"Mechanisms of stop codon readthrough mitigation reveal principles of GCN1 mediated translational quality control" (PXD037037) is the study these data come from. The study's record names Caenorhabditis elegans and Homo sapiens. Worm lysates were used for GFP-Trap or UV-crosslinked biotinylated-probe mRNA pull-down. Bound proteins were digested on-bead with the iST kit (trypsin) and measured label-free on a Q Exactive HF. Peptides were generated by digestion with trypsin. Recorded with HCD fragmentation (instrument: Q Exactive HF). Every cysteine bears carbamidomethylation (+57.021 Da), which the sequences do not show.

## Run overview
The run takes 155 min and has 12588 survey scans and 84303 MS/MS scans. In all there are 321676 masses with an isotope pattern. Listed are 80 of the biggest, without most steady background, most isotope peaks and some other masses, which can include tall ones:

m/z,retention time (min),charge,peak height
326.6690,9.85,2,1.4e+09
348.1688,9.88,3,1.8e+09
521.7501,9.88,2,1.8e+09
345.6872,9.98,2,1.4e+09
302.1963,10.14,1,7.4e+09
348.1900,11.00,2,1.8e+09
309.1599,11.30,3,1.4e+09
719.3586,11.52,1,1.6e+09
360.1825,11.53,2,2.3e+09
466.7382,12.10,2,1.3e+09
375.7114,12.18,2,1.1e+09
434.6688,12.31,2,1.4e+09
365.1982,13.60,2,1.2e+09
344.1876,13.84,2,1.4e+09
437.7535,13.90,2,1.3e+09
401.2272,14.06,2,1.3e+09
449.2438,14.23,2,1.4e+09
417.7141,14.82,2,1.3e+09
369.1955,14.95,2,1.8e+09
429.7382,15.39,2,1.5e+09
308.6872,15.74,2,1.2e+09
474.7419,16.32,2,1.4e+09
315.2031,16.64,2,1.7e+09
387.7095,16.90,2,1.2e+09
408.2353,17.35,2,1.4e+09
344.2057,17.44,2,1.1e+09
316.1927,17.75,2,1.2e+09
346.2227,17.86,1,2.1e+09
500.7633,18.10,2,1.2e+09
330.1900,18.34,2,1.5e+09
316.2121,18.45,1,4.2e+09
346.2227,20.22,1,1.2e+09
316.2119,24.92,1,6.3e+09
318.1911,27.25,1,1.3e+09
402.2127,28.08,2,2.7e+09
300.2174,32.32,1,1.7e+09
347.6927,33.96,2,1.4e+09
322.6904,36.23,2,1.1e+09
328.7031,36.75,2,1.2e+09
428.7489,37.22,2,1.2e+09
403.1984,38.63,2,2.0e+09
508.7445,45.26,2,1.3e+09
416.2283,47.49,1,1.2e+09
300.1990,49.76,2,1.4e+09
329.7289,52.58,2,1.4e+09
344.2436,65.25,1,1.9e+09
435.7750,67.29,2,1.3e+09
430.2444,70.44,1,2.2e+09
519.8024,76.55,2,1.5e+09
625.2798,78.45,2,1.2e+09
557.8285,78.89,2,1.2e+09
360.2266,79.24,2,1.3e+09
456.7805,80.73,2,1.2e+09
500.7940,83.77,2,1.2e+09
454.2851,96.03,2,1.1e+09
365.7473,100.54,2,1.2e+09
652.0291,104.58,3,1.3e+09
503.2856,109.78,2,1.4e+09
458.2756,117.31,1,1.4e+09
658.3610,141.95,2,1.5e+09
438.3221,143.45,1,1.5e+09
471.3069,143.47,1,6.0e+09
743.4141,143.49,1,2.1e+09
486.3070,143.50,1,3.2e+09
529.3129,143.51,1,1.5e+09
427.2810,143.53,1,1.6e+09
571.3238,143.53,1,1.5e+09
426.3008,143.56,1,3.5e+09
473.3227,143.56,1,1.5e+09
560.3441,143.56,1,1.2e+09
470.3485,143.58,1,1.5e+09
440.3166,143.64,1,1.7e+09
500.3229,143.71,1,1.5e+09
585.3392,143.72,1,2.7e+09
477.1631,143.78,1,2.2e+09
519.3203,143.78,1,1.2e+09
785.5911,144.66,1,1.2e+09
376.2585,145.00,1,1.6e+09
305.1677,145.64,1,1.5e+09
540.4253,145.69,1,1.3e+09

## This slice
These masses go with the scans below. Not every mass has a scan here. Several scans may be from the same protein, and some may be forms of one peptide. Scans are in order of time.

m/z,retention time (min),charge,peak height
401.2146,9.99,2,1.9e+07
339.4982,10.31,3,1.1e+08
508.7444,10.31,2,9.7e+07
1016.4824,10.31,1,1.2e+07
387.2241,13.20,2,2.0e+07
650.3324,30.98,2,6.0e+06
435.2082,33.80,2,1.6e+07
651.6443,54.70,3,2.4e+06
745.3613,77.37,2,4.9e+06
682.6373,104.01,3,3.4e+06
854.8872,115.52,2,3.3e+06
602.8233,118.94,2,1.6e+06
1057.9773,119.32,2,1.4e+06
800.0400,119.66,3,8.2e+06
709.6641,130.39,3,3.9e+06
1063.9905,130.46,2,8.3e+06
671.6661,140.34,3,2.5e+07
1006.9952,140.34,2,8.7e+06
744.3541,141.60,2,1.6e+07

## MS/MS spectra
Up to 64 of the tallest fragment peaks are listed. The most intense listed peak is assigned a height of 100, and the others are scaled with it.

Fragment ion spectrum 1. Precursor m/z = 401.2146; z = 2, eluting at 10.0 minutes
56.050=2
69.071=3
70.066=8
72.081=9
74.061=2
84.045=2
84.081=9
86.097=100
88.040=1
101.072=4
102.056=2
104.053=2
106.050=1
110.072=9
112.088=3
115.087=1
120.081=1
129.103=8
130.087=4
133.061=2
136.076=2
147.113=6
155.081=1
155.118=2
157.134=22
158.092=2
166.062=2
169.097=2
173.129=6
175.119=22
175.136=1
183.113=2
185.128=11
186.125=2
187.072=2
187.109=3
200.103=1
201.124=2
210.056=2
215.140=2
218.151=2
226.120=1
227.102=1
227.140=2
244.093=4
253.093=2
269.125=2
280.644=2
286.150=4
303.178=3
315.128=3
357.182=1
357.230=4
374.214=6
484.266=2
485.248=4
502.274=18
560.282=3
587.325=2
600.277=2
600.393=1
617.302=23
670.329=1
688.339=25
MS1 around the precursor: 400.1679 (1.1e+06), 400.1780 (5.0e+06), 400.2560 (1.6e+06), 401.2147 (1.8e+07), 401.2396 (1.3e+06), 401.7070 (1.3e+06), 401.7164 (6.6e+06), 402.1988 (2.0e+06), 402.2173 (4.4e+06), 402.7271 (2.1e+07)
Peptide: IADQAQR
Assignment confidence: almost certain, 98%
From: DIOX_N domain-containing protein (lin-40, O61907)
Ions assigned:
86.097	imm(L/I)
688.339	y6
617.302	y5
157.134	a2
175.119	y1
502.274	y4
185.128	b2
374.214	y3
286.150	y2-17
485.248	y4-17
101.072	imm(Q)
244.093	internal DQ
315.128	internal ADQ
112.088	imm(R-17)
303.178	y2
84.045	imm(Q-17)
158.092	y1-17
600.277	y5-17
484.266	y4-18
187.072	internal AD
200.103	internal QA
670.329	y6-18
88.040	imm(D)

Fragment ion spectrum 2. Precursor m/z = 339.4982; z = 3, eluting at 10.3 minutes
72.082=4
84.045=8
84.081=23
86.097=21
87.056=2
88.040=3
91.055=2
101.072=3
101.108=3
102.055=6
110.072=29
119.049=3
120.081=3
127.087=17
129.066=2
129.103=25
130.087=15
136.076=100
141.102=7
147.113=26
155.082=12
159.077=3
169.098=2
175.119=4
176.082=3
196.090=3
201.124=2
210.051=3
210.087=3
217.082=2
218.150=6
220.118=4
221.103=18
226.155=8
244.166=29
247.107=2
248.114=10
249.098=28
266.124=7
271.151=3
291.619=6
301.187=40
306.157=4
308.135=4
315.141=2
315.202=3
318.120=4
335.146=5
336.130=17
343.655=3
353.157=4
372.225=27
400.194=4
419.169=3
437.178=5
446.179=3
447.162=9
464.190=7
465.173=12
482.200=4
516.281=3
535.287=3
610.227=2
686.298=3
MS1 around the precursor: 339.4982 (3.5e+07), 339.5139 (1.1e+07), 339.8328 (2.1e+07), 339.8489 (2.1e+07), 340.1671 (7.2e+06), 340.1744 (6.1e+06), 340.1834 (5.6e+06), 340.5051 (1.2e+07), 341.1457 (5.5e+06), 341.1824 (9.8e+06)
Peptide: QHSEYAGPK
Assignment confidence: almost certain, 99%
From: NADH dehydrogenase [ubiquinone] 1 alpha subcomplex subunit 13 (ndua-13, O44955)
Ions assigned:
136.076	imm(Y)
301.187	y3
244.166	y2
110.072	imm(H)
249.098	b2-17
372.225	y4
147.113	y1
129.103	y1-18
84.081	imm(K-17)
336.130	b3-17
127.087	internal GP-28
130.087	y1-17
155.082	internal GP
465.173	b4-17
248.114	b2-18
226.155	y2-18
84.045	imm(E-18)
464.190	b4-18
266.124	b2
102.055	imm(E)
335.146	b3-18
482.200	b4
353.157	b3
535.287	y5
101.108	imm(K)
101.072	a1
217.082	internal SE
129.066	internal AG

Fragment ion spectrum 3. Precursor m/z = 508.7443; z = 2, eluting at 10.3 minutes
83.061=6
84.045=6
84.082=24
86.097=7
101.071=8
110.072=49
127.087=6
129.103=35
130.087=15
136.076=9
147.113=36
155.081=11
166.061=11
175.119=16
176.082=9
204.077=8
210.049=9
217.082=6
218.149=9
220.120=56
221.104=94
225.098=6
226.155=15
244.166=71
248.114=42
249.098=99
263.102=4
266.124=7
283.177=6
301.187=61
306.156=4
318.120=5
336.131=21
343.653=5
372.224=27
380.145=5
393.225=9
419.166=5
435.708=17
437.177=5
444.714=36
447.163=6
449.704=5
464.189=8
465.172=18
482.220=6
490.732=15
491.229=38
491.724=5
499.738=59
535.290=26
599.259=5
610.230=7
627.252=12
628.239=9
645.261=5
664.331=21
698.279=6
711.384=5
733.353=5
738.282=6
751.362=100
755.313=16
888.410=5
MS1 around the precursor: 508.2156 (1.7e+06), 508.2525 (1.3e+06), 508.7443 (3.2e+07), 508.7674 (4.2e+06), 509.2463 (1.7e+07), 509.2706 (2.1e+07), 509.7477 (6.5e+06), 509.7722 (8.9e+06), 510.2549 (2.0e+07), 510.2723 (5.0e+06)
Same neutral mass as scan 2, in a different charge state and at about the same time. Shared peaks include scan 2's b2, y1, y2, y3, y4 and y5.
Peptide: QHSEYAGPK
Assignment confidence: almost certain, 99%
From: NADH dehydrogenase [ubiquinone] 1 alpha subcomplex subunit 13 (ndua-13, O44955)
Ions assigned:
751.362	y7
249.098	b2-17
244.166	y2
301.187	y3
499.738	p-18(2+)
110.072	imm(H)
248.114	b2-18
147.113	y1
444.714	y8(2+)
129.103	y1-18
372.224	y4
535.290	y5
84.082	imm(K-17)
664.331	y6
336.131	b3-17
465.172	b4-17
435.708	y8-18(2+)
755.313	b7-18
130.087	y1-17
226.155	y2-18
627.252	b5-18
155.081	internal GP
628.239	b5-17
136.076	imm(Y)
464.189	b4-18
101.071	a1
266.124	b2
127.087	internal GP-28
225.098	internal HS
217.082	internal SE
283.177	y3-18
84.045	imm(E-18)
733.353	y7-18
645.261	b5
380.145	internal SEY

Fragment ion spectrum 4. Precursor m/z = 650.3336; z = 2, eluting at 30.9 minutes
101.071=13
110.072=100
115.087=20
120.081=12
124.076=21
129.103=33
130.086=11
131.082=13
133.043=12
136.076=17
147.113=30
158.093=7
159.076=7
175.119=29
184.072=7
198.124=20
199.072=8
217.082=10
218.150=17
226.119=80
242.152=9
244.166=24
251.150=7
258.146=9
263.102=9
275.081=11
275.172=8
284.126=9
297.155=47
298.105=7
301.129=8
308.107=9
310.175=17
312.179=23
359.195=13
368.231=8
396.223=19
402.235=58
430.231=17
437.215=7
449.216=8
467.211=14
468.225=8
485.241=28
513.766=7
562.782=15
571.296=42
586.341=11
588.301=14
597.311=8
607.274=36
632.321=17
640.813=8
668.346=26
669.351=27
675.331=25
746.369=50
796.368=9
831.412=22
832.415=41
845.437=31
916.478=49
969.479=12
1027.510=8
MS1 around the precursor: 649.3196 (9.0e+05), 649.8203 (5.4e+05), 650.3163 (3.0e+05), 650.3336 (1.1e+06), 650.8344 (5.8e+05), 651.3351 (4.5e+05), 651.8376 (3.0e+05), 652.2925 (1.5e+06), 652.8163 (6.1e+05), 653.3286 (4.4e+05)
Peptide: SAPQAVASGEPSAK
Assignment confidence: almost certain, 99%
From: DIOX_N domain-containing protein (lin-40, O61907)
Ions assigned:
402.235	y4
746.369	y8
916.478	y10
297.155	internal APQ
571.296	y12(2+)
129.103	y1-18
845.437	y9
147.113	y1
675.331	y7
396.223	internal PQAV
218.150	y2
562.782	y12-17(2+)
588.301	y6
131.082	a2
101.071	imm(Q)
130.086	y1-17
258.146	internal VAS
284.126	internal GEP
242.152	internal AVA
1027.510	y11-17
159.076	b2
437.215	b5-18
513.766	y11-18(2+)

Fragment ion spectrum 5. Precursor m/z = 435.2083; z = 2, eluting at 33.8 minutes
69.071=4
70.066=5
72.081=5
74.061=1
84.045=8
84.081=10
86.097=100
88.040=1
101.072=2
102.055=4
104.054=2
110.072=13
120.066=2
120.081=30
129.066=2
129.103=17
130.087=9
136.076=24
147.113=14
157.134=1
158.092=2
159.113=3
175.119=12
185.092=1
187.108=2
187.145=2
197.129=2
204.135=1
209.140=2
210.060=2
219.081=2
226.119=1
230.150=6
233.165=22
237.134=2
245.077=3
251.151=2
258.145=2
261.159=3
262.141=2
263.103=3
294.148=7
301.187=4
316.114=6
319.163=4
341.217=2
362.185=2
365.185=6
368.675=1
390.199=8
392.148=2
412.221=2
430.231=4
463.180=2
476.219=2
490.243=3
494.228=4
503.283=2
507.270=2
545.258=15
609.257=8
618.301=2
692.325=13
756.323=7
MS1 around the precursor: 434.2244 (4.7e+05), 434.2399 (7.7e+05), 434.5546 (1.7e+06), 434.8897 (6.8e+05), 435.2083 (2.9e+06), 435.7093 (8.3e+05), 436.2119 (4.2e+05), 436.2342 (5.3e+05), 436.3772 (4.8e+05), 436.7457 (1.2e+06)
Peptide: IFDEAM(+15.99)K
Assignment confidence: highly likely, 95%
From: UBX domain-containing protein (CELE_H40L08.1, O45628)
Ions assigned:
86.097	imm(L/I)
120.081	imm(F)
233.165	a2
129.103	y1-18
545.258	y5-64
147.113	y1
692.325	y6-64
84.081	imm(K-17)
130.087	y1-17
609.257	y5
84.045	imm(E-18)
294.148	y2
756.323	y6
316.114	internal DEA
365.185	y3
230.150	y2-64
494.228	y4
430.231	y4-64
102.055	imm(E)
301.187	y3-64
245.077	internal DE
261.159	b2
263.103	internal FD
463.180	internal FDEA
219.081	internal AM(+15.99)
104.054	imm(M)
392.148	internal FDE
476.219	y4-18
88.040	imm(D)

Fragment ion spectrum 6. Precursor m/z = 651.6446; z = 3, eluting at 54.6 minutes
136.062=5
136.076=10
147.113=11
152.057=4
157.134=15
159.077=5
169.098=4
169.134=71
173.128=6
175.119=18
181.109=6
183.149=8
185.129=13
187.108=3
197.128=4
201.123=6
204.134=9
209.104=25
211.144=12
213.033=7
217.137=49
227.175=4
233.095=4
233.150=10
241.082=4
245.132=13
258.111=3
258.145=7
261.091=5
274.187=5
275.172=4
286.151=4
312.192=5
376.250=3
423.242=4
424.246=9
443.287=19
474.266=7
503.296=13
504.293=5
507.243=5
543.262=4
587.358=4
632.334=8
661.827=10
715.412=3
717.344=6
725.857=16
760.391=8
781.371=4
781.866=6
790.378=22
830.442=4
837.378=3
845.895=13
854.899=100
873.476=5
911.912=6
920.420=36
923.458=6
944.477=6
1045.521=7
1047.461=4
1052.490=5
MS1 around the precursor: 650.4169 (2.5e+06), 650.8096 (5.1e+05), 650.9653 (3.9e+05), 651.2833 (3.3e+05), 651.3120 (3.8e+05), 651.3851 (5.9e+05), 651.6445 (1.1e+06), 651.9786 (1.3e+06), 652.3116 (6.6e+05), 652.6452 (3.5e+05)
Peptide: LMEEQNREYQESLQR
Assignment confidence: almost certain, 99%
From: UBX domain-containing protein (CELE_H40L08.1, O45628)
Ions assigned:
854.899	y13(2+)
217.137	a2
920.420	y14(2+)
790.378	y12(2+)
175.119	y1
725.857	y11(2+)
845.895	y13-18(2+)
503.296	y4
245.132	b2
661.827	y10(2+)
136.076	imm(Y)
632.334	y5
760.391	y6
923.458	y7
717.344	y11-17(2+)
173.128	internal SL-28
911.912	y14-17(2+)
201.123	internal SL
781.866	y12-17(2+)
261.091	internal ME
781.371	y12-18(2+)
286.151	y2-17
233.095	internal ME-28
258.111	internal EQ

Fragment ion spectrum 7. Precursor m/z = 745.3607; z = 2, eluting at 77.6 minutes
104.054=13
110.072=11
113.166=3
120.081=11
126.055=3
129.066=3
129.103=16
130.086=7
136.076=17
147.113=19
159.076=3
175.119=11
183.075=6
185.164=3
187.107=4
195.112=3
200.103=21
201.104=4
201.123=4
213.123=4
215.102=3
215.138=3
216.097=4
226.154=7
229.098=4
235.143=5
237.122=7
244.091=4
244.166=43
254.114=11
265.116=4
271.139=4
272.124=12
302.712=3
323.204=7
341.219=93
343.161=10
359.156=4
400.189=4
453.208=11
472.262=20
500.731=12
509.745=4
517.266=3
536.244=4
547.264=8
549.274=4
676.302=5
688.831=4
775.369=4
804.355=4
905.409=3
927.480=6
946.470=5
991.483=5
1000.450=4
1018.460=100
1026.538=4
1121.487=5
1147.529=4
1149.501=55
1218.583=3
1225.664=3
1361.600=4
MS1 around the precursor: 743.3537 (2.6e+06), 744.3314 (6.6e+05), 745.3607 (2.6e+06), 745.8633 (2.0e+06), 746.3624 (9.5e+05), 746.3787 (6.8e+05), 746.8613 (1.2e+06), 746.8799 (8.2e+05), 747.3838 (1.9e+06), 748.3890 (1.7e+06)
Peptide: (+42.01)-ATGAEFRQDMPPK
Assignment confidence: almost certain, 99%
From: NADH dehydrogenase [ubiquinone] 1 alpha subcomplex subunit 13 (ndua-13, O44955)
Ions assigned:
1018.460	b9
341.219	y3
1149.501	b10
244.166	y2
472.262	y4
147.113	y1
129.103	y1-18
104.054	imm(M)
272.124	b3
500.731	b9-18(2+)
254.114	b3-18
120.081	imm(F)
343.161	b4
547.264	internal FRQD
226.154	y2-18
130.086	y1-17
229.098	internal MP
244.091	internal QD
201.104	internal MP-28
216.097	internal QD-28
359.156	internal TGAE
1000.450	b9-18
775.369	b7
688.831	y12(2+)
187.107	a2
195.112	internal PP
159.076	internal TG
215.102	b2
1218.583	y10
129.066	internal GA

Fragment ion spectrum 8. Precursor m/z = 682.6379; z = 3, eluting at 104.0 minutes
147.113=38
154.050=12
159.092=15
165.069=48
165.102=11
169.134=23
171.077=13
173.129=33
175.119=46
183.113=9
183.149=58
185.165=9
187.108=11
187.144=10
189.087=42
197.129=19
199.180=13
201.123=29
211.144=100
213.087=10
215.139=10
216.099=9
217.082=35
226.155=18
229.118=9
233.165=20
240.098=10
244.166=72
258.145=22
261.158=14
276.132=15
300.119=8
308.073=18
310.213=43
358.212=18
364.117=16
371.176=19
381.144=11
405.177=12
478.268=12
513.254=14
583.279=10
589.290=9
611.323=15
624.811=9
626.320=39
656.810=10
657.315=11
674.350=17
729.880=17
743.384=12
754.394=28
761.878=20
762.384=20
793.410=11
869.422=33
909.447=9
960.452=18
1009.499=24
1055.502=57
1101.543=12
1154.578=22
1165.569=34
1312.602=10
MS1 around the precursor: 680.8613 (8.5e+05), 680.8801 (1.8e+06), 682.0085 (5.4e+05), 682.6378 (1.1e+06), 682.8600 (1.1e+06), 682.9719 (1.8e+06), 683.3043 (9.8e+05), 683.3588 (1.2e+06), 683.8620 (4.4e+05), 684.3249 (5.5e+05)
Peptide: SEM(+15.99)CPLFFQM(+15.99)HQSFPK
Assignment confidence: almost certain, 99%
From: UBX domain-containing protein (CELE_H40L08.1, O45628)
Ions assigned:
244.166	y2
189.087	a2
147.113	y1
217.082	b2
762.384	y12(2+) isotope
761.878	y12(2+)
371.176	internal CPL
226.155	y2-18
358.212	internal PLF
729.880	y12-64(2+)
364.117	b3
743.384	y6
1101.543	y9-64
478.268	y4
657.315	y10(2+) isotope
656.810	y10(2+)
583.279	y9(2+)
1312.602	y10
589.290	y5-17
624.811	y10-64(2+)
300.119	b3-64

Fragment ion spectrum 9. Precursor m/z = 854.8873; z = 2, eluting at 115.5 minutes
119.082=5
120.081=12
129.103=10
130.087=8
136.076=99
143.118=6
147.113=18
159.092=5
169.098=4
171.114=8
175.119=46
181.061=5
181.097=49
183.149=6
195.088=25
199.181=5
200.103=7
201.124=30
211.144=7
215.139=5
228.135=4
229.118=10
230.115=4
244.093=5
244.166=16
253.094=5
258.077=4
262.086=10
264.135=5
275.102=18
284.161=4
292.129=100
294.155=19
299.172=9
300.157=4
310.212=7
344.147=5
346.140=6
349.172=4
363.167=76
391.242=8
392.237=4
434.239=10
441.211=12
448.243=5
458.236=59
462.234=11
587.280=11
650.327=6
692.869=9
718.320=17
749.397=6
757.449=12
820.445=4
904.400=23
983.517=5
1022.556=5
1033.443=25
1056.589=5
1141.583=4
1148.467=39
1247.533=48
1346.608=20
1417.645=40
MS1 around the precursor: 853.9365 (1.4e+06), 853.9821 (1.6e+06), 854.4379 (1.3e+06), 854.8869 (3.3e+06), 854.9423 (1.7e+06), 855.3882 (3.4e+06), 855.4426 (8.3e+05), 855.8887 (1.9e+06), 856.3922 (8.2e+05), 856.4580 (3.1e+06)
Peptide: YQAVVDEWMEPADR
Assignment confidence: almost certain, 99%
From: DIOX_N domain-containing protein (lin-40, O61907)
Ions assigned:
292.129	b2
136.076	imm(Y)
363.167	b3
458.236	y4
1247.533	y10
175.119	y1
1417.645	y12
1148.467	y9
1033.443	y8
904.400	y7
1346.608	y11
275.102	b2-17
718.320	y6
441.211	y4-17
587.280	y5
462.234	b4
434.239	a4
299.172	internal QAV
171.114	internal AV
200.103	internal QA
143.118	internal AV-28
346.140	b3-17
159.092	imm(W)
344.147	internal VDE
264.135	a2
169.098	internal PA

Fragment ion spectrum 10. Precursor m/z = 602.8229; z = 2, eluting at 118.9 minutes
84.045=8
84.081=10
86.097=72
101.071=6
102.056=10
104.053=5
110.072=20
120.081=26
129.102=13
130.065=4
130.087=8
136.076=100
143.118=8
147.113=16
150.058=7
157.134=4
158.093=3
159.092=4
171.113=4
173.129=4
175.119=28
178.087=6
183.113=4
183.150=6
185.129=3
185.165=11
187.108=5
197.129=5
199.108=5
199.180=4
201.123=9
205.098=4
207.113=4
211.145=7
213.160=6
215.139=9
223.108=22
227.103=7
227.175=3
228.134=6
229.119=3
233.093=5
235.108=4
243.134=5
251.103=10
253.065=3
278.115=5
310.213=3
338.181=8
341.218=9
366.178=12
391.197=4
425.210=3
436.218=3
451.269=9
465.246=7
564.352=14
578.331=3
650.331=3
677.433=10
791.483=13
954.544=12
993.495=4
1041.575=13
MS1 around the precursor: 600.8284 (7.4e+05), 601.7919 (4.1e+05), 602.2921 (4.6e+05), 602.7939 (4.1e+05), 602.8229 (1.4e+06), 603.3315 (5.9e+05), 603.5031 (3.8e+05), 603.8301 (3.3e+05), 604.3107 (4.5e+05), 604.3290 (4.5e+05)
Peptide: YSYNLLIYR
Assignment confidence: almost certain, 99%
From: Warthog protein 5 (wrt-5, Q9U7D3)
Ions assigned:
136.076	imm(Y)
86.097	imm(L/I)
175.119	y1
223.108	a2
564.352	y4
791.483	y6
1041.575	y8
954.544	y7
677.433	y5
251.103	b2
341.218	internal NLL
451.269	y3
338.181	y2
228.134	internal NL
233.093	b2-18
278.115	internal YN
391.197	internal YNL
199.180	internal LL-28
227.175	internal LL
158.093	y1-17

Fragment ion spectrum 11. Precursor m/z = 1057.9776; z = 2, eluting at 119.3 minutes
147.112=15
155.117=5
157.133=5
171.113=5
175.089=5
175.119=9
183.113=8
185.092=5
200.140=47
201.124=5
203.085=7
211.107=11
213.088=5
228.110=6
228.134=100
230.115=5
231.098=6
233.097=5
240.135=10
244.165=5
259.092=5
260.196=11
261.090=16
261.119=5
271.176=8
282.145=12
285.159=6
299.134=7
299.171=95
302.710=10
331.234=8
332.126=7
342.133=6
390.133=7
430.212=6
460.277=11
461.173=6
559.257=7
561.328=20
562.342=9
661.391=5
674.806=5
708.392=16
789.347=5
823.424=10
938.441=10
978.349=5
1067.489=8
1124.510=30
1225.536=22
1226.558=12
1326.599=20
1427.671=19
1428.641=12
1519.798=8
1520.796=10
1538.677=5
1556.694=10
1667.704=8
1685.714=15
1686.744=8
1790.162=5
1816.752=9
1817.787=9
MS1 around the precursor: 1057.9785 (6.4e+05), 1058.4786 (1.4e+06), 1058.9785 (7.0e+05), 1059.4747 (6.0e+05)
Peptide: NLAMEETTTGEDDFTEAIK
Assignment confidence: almost certain, 99%
From: BSD domain-containing protein (CELE_Y97E10AR.6, Q965R9)
Ions assigned:
228.134	b2
299.171	b3
200.140	a2
1124.510	y10
561.328	y5
1326.599	y12
1427.671	y13
261.090	internal ME
708.392	y6
1685.714	y15
147.112	y1
282.145	b3-17
460.277	y4
211.107	b2-17
260.196	y2
938.441	y8
823.424	y7
1556.694	y14
1816.752	y16
271.176	a3
1067.489	y9
331.234	y3
1667.704	y15-18
332.126	internal AME
390.133	internal MEE
203.085	internal AM
559.257	b5
231.098	internal ET
461.173	internal AMEE
430.212	b4
259.092	internal EE
1538.677	y14-18
213.088	internal ET-18
789.347	b7
233.097	internal ME-28
175.089	internal AM-28

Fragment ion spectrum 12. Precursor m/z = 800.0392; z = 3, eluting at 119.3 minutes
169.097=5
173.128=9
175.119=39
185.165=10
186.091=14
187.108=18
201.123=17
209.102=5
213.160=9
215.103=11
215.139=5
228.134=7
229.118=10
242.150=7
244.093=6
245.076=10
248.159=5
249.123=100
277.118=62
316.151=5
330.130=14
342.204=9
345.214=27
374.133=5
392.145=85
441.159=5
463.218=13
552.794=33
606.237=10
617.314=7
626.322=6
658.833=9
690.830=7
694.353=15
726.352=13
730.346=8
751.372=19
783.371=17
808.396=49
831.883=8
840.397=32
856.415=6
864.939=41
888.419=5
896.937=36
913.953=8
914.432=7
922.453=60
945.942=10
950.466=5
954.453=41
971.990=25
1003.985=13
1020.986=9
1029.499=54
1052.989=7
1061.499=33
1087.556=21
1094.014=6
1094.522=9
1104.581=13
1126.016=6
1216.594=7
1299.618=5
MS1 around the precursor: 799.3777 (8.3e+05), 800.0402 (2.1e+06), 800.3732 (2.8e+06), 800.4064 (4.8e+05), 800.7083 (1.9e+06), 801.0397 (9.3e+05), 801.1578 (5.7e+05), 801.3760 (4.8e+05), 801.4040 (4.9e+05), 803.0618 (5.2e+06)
Peptide: FEDVDINNAM(+15.99)EPFLTAERDR
Assignment confidence: almost certain, 99%
From: NADH dehydrogenase [ubiquinone] 1 alpha subcomplex subunit 13 (ndua-13, O44955)
Ions assigned:
249.123	a2
392.145	b3
277.118	b2
922.453	y16-64(2+)
1029.499	y18-64(2+)
808.396	y14-64(2+)
864.939	y15-64(2+)
954.453	y16(2+)
175.119	y1
896.937	y15(2+)
1061.499	y18(2+)
552.794	y9(2+)
840.397	y14(2+)
971.990	y17-64(2+)
1087.556	y9-17
751.372	y13-64(2+)
187.108	internal DV-28
783.371	y13(2+)
201.123	internal DI-28
694.353	y12-64(2+)
330.130	internal DVD
1104.581	y9
1003.985	y17(2+)
726.352	y12(2+)
215.103	internal DV
606.237	b5
945.942	y16-17(2+)
229.118	internal DI
245.076	internal ED
658.833	y11-64(2+)
1094.522	y19-64(2+) isotope
730.346	y6-17
831.883	y14-17(2+)
1216.594	y10-17
617.314	y10(2+)
690.830	y11(2+)
1052.989	y18-17(2+)
228.134	internal IN
1126.016	y19(2+)
1094.014	y19-64(2+)
374.133	b3-18
888.419	y15-17(2+)
215.139	internal LT

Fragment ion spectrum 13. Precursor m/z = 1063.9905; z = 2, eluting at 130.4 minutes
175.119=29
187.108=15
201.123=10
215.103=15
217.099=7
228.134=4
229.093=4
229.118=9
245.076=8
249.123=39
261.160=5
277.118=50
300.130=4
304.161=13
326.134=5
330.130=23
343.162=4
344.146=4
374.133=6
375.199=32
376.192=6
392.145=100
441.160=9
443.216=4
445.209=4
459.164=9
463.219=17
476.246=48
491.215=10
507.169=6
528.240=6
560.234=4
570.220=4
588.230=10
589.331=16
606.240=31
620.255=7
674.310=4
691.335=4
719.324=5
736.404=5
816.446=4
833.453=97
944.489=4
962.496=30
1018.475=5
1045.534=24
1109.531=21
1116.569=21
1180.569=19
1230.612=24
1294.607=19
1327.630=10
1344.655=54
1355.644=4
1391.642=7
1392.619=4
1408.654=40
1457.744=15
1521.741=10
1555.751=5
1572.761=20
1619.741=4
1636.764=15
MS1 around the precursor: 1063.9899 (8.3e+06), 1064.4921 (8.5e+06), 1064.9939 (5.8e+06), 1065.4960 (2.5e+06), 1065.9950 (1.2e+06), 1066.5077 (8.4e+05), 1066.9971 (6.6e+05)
Against scan 12, this peptide measures about 271.13 Da lighter. Recurring here: that scan's b2, b3, b5 and y1. Moved by the same mass: that scan's y9 to 833.453 (y7 here).
Peptide: FEDVDINNAM(+15.99)EPFLTAER
Assignment confidence: almost certain, 99%
From: NADH dehydrogenase [ubiquinone] 1 alpha subcomplex subunit 13 (ndua-13, O44955)
Ions assigned:
392.145	b3
833.453	y7
1344.655	y12-64
277.118	b2
476.246	y4
1408.654	y12
249.123	a2
375.199	y3
606.240	b5
962.496	y8
175.119	y1
1230.612	y11-64
1045.534	y9-64
330.130	internal DVD
1116.569	y10-64
1109.531	y9
1572.761	y14-64
1180.569	y10
1294.607	y11
463.219	a4
589.331	y5
1457.744	y13-64
1636.764	y14
187.108	internal DV-28
215.103	internal DV
304.161	y2
491.215	b4
588.230	b5-18
201.123	internal DI-28
1521.741	y13
229.118	internal DI
245.076	internal ED
374.133	b3-18
326.134	internal EDV-18
719.324	b6
736.404	y6
261.160	internal FL
228.134	internal IN
944.489	y8-18
300.130	internal NNA
1619.741	y14-17
229.093	internal NN
443.216	internal DVDI
344.146	internal EDV
691.335	a6
343.162	internal DIN

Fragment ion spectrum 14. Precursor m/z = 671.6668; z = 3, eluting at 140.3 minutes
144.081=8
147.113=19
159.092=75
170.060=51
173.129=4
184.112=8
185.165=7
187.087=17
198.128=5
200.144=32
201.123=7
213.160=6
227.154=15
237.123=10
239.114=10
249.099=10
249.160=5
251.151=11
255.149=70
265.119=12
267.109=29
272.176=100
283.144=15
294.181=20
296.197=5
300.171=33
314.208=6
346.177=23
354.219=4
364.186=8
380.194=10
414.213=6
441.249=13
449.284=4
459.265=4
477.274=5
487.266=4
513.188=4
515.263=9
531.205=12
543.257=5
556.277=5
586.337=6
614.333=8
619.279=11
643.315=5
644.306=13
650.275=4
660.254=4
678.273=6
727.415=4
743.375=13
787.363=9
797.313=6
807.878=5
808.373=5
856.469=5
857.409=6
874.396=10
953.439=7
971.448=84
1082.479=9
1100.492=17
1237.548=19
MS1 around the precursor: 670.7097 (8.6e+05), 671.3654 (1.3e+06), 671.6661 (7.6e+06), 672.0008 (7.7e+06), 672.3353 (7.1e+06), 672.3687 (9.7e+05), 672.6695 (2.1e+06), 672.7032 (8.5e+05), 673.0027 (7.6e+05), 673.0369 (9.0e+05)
Peptide: WLVTYIHEPSGSSDFFK
Assignment confidence: almost certain, 99%
From: UBX domain-containing protein (CELE_H40L08.1, O45628)
Ions assigned:
272.176	a2
971.448	y9
159.092	imm(W)
300.171	b2
267.109	internal HE
346.177	internal VTY-18
294.181	y2
1237.548	y11
147.113	y1
1100.492	y10
441.249	y3
531.205	internal PSGSSD
265.119	internal TY
619.279	y11(2+)
251.151	internal IH
239.114	internal HE-28
237.123	internal TY-28
874.396	y8
380.194	internal IHE
249.099	internal HE-18
515.263	internal TYIH
1082.479	y10-18
787.363	y7
364.186	internal VTY
185.165	internal LV-28
953.439	y9-18
201.123	internal VT
857.409	y15(2+)
414.213	internal YIH
314.208	internal LVT
213.160	internal LV
296.197	internal LVT-18
543.257	internal YIHE
643.315	y5
477.274	internal LVTY
556.277	y4
807.878	y14(2+)
173.129	internal VT-28

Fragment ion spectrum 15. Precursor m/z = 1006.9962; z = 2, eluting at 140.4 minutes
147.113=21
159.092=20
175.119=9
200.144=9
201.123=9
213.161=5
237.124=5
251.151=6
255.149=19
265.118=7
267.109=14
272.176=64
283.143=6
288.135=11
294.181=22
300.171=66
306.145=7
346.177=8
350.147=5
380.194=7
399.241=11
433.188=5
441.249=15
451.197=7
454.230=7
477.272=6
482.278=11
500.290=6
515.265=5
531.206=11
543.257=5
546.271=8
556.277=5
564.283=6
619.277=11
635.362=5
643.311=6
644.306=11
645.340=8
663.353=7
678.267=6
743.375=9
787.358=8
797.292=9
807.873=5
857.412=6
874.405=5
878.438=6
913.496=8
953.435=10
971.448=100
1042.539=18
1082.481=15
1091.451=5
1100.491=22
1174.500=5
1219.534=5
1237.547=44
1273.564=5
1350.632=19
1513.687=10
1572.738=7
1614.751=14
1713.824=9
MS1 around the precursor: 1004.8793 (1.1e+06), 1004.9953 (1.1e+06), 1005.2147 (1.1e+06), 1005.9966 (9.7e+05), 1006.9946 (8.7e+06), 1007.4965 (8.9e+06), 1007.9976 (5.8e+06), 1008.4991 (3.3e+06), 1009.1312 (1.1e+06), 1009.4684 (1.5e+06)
Same neutral mass as scan 14, in a different charge state and at about the same time. The peaks in common include that scan's y7, y8, y9, y10, y11, y11(2+), y14(2+) and y15(2+).
Peptide: WLVTYIHEPSGSSDFFK
Assignment confidence: almost certain, 99%
From: UBX domain-containing protein (CELE_H40L08.1, O45628)
Ions assigned:
971.448	y9
300.171	b2
272.176	a2
1237.547	y11
294.181	y2
1100.491	y10
147.113	y1
159.092	imm(W)
1350.632	y12
1042.539	b8
441.249	y3
1082.481	y10-18
1614.751	y14
267.109	internal HE
531.206	internal PSGSSD
619.277	y11(2+)
399.241	b3
482.278	b4-18
1513.687	y13
953.435	y9-18
201.123	internal VT
1713.824	y15
787.358	y7
913.496	b7
645.340	b5-18
265.118	internal TY
663.353	b5
1572.738	b14
451.197	internal HEPS
380.194	internal IHE
643.311	y5
500.290	b4
251.151	internal IH
477.272	internal LVTY
857.412	y15(2+)
874.405	y8
213.161	internal LV
543.257	internal YIHE
515.265	internal TYIH
807.873	y14(2+)
556.277	y4
1219.534	y11-18
237.124	internal TY-28

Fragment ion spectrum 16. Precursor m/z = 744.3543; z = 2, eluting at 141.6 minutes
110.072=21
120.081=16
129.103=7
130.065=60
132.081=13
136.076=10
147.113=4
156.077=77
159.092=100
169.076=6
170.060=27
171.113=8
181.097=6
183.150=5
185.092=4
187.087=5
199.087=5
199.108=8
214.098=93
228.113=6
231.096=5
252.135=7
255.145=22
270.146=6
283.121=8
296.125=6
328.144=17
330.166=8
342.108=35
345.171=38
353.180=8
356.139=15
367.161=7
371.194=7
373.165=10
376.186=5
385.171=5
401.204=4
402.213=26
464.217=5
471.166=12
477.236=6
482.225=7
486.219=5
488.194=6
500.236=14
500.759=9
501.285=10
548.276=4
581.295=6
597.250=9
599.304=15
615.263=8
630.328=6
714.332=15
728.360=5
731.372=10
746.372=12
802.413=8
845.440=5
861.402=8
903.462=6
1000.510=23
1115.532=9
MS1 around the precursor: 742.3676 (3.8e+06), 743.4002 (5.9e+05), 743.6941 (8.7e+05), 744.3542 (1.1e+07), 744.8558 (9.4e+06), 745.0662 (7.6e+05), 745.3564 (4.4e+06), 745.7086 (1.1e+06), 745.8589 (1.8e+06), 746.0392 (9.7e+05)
Peptide: WWDPTATEVFVH
Assignment confidence: almost certain, 99%
From: NADH dehydrogenase [ubiquinone] 1 alpha subcomplex subunit 13 (ndua-13, O44955)
Ions assigned:
159.092	imm(W)
156.077	y1
345.171	a2
402.213	y3
1000.510	y9
255.145	y2
110.072	imm(H)
120.081	imm(F)
599.304	internal PTATEV
500.236	internal PTATE
501.285	y4
373.165	b2
731.372	y6
500.759	y9(2+)
1115.532	y10
171.113	internal PT-28
199.108	internal PT
802.413	y7
330.166	internal TEV
252.135	internal PTA-18
371.194	internal PTAT
477.236	internal TEVF
630.328	y5
181.097	internal PT-18
488.194	b3
270.146	internal PTA
903.462	y8
385.171	internal DPTA
231.096	internal TE
376.186	internal EVF
401.204	internal ATEV

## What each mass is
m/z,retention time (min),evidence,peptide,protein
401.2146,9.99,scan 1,IADQAQR,lin-40
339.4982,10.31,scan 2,QHSEYAGPK,ndua-13
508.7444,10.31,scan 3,QHSEYAGPK,ndua-13
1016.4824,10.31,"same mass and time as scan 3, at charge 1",QHSEYAGPK,ndua-13
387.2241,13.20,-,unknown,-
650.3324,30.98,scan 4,SAPQAVASGEPSAK,lin-40
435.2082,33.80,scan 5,IFDEAM(+15.99)K,UBX domain-containing protein (O45628)
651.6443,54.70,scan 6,LMEEQNREYQESLQR,UBX domain-containing protein (O45628)
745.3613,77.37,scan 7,(+42.01)-ATGAEFRQDMPPK,ndua-13
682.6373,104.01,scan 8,SEM(+15.99)CPLFFQM(+15.99)HQSFPK,UBX domain-containing protein (O45628)
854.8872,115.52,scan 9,YQAVVDEWMEPADR,lin-40
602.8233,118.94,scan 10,YSYNLLIYR,wrt-5
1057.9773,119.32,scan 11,NLAMEETTTGEDDFTEAIK,BSD domain-containing protein (Q965R9)
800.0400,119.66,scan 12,FEDVDINNAM(+15.99)EPFLTAERDR,ndua-13
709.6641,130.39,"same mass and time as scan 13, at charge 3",FEDVDINNAM(+15.99)EPFLTAER,ndua-13
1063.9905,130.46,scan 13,FEDVDINNAM(+15.99)EPFLTAER,ndua-13
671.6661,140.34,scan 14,WLVTYIHEPSGSSDFFK,UBX domain-containing protein (O45628)
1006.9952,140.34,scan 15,WLVTYIHEPSGSSDFFK,UBX domain-containing protein (O45628)
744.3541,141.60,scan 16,WWDPTATEVFVH,ndua-13

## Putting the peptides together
- Scans 1, 4 and 9: 3 peptides of DIOX_N domain-containing protein (lin-40, O61907). These scans cover residues 69-75, 287-300 and 853-866 of its 1022 residues.
- Scans 2, 3, 7, 12, 13 and 16: 5 peptides of NADH dehydrogenase [ubiquinone] 1 alpha subcomplex subunit 13 (ndua-13, O44955). These scans cover residues 2-14, 63-82, 123-134 and 148-156 of its 171 residues.
- Scans 5, 6, 8, 14 and 15: 4 peptides of UBX domain-containing protein (CELE_H40L08.1, O45628). These scans cover residues 165-181, 282-296 and 374-396 of its 444 residues.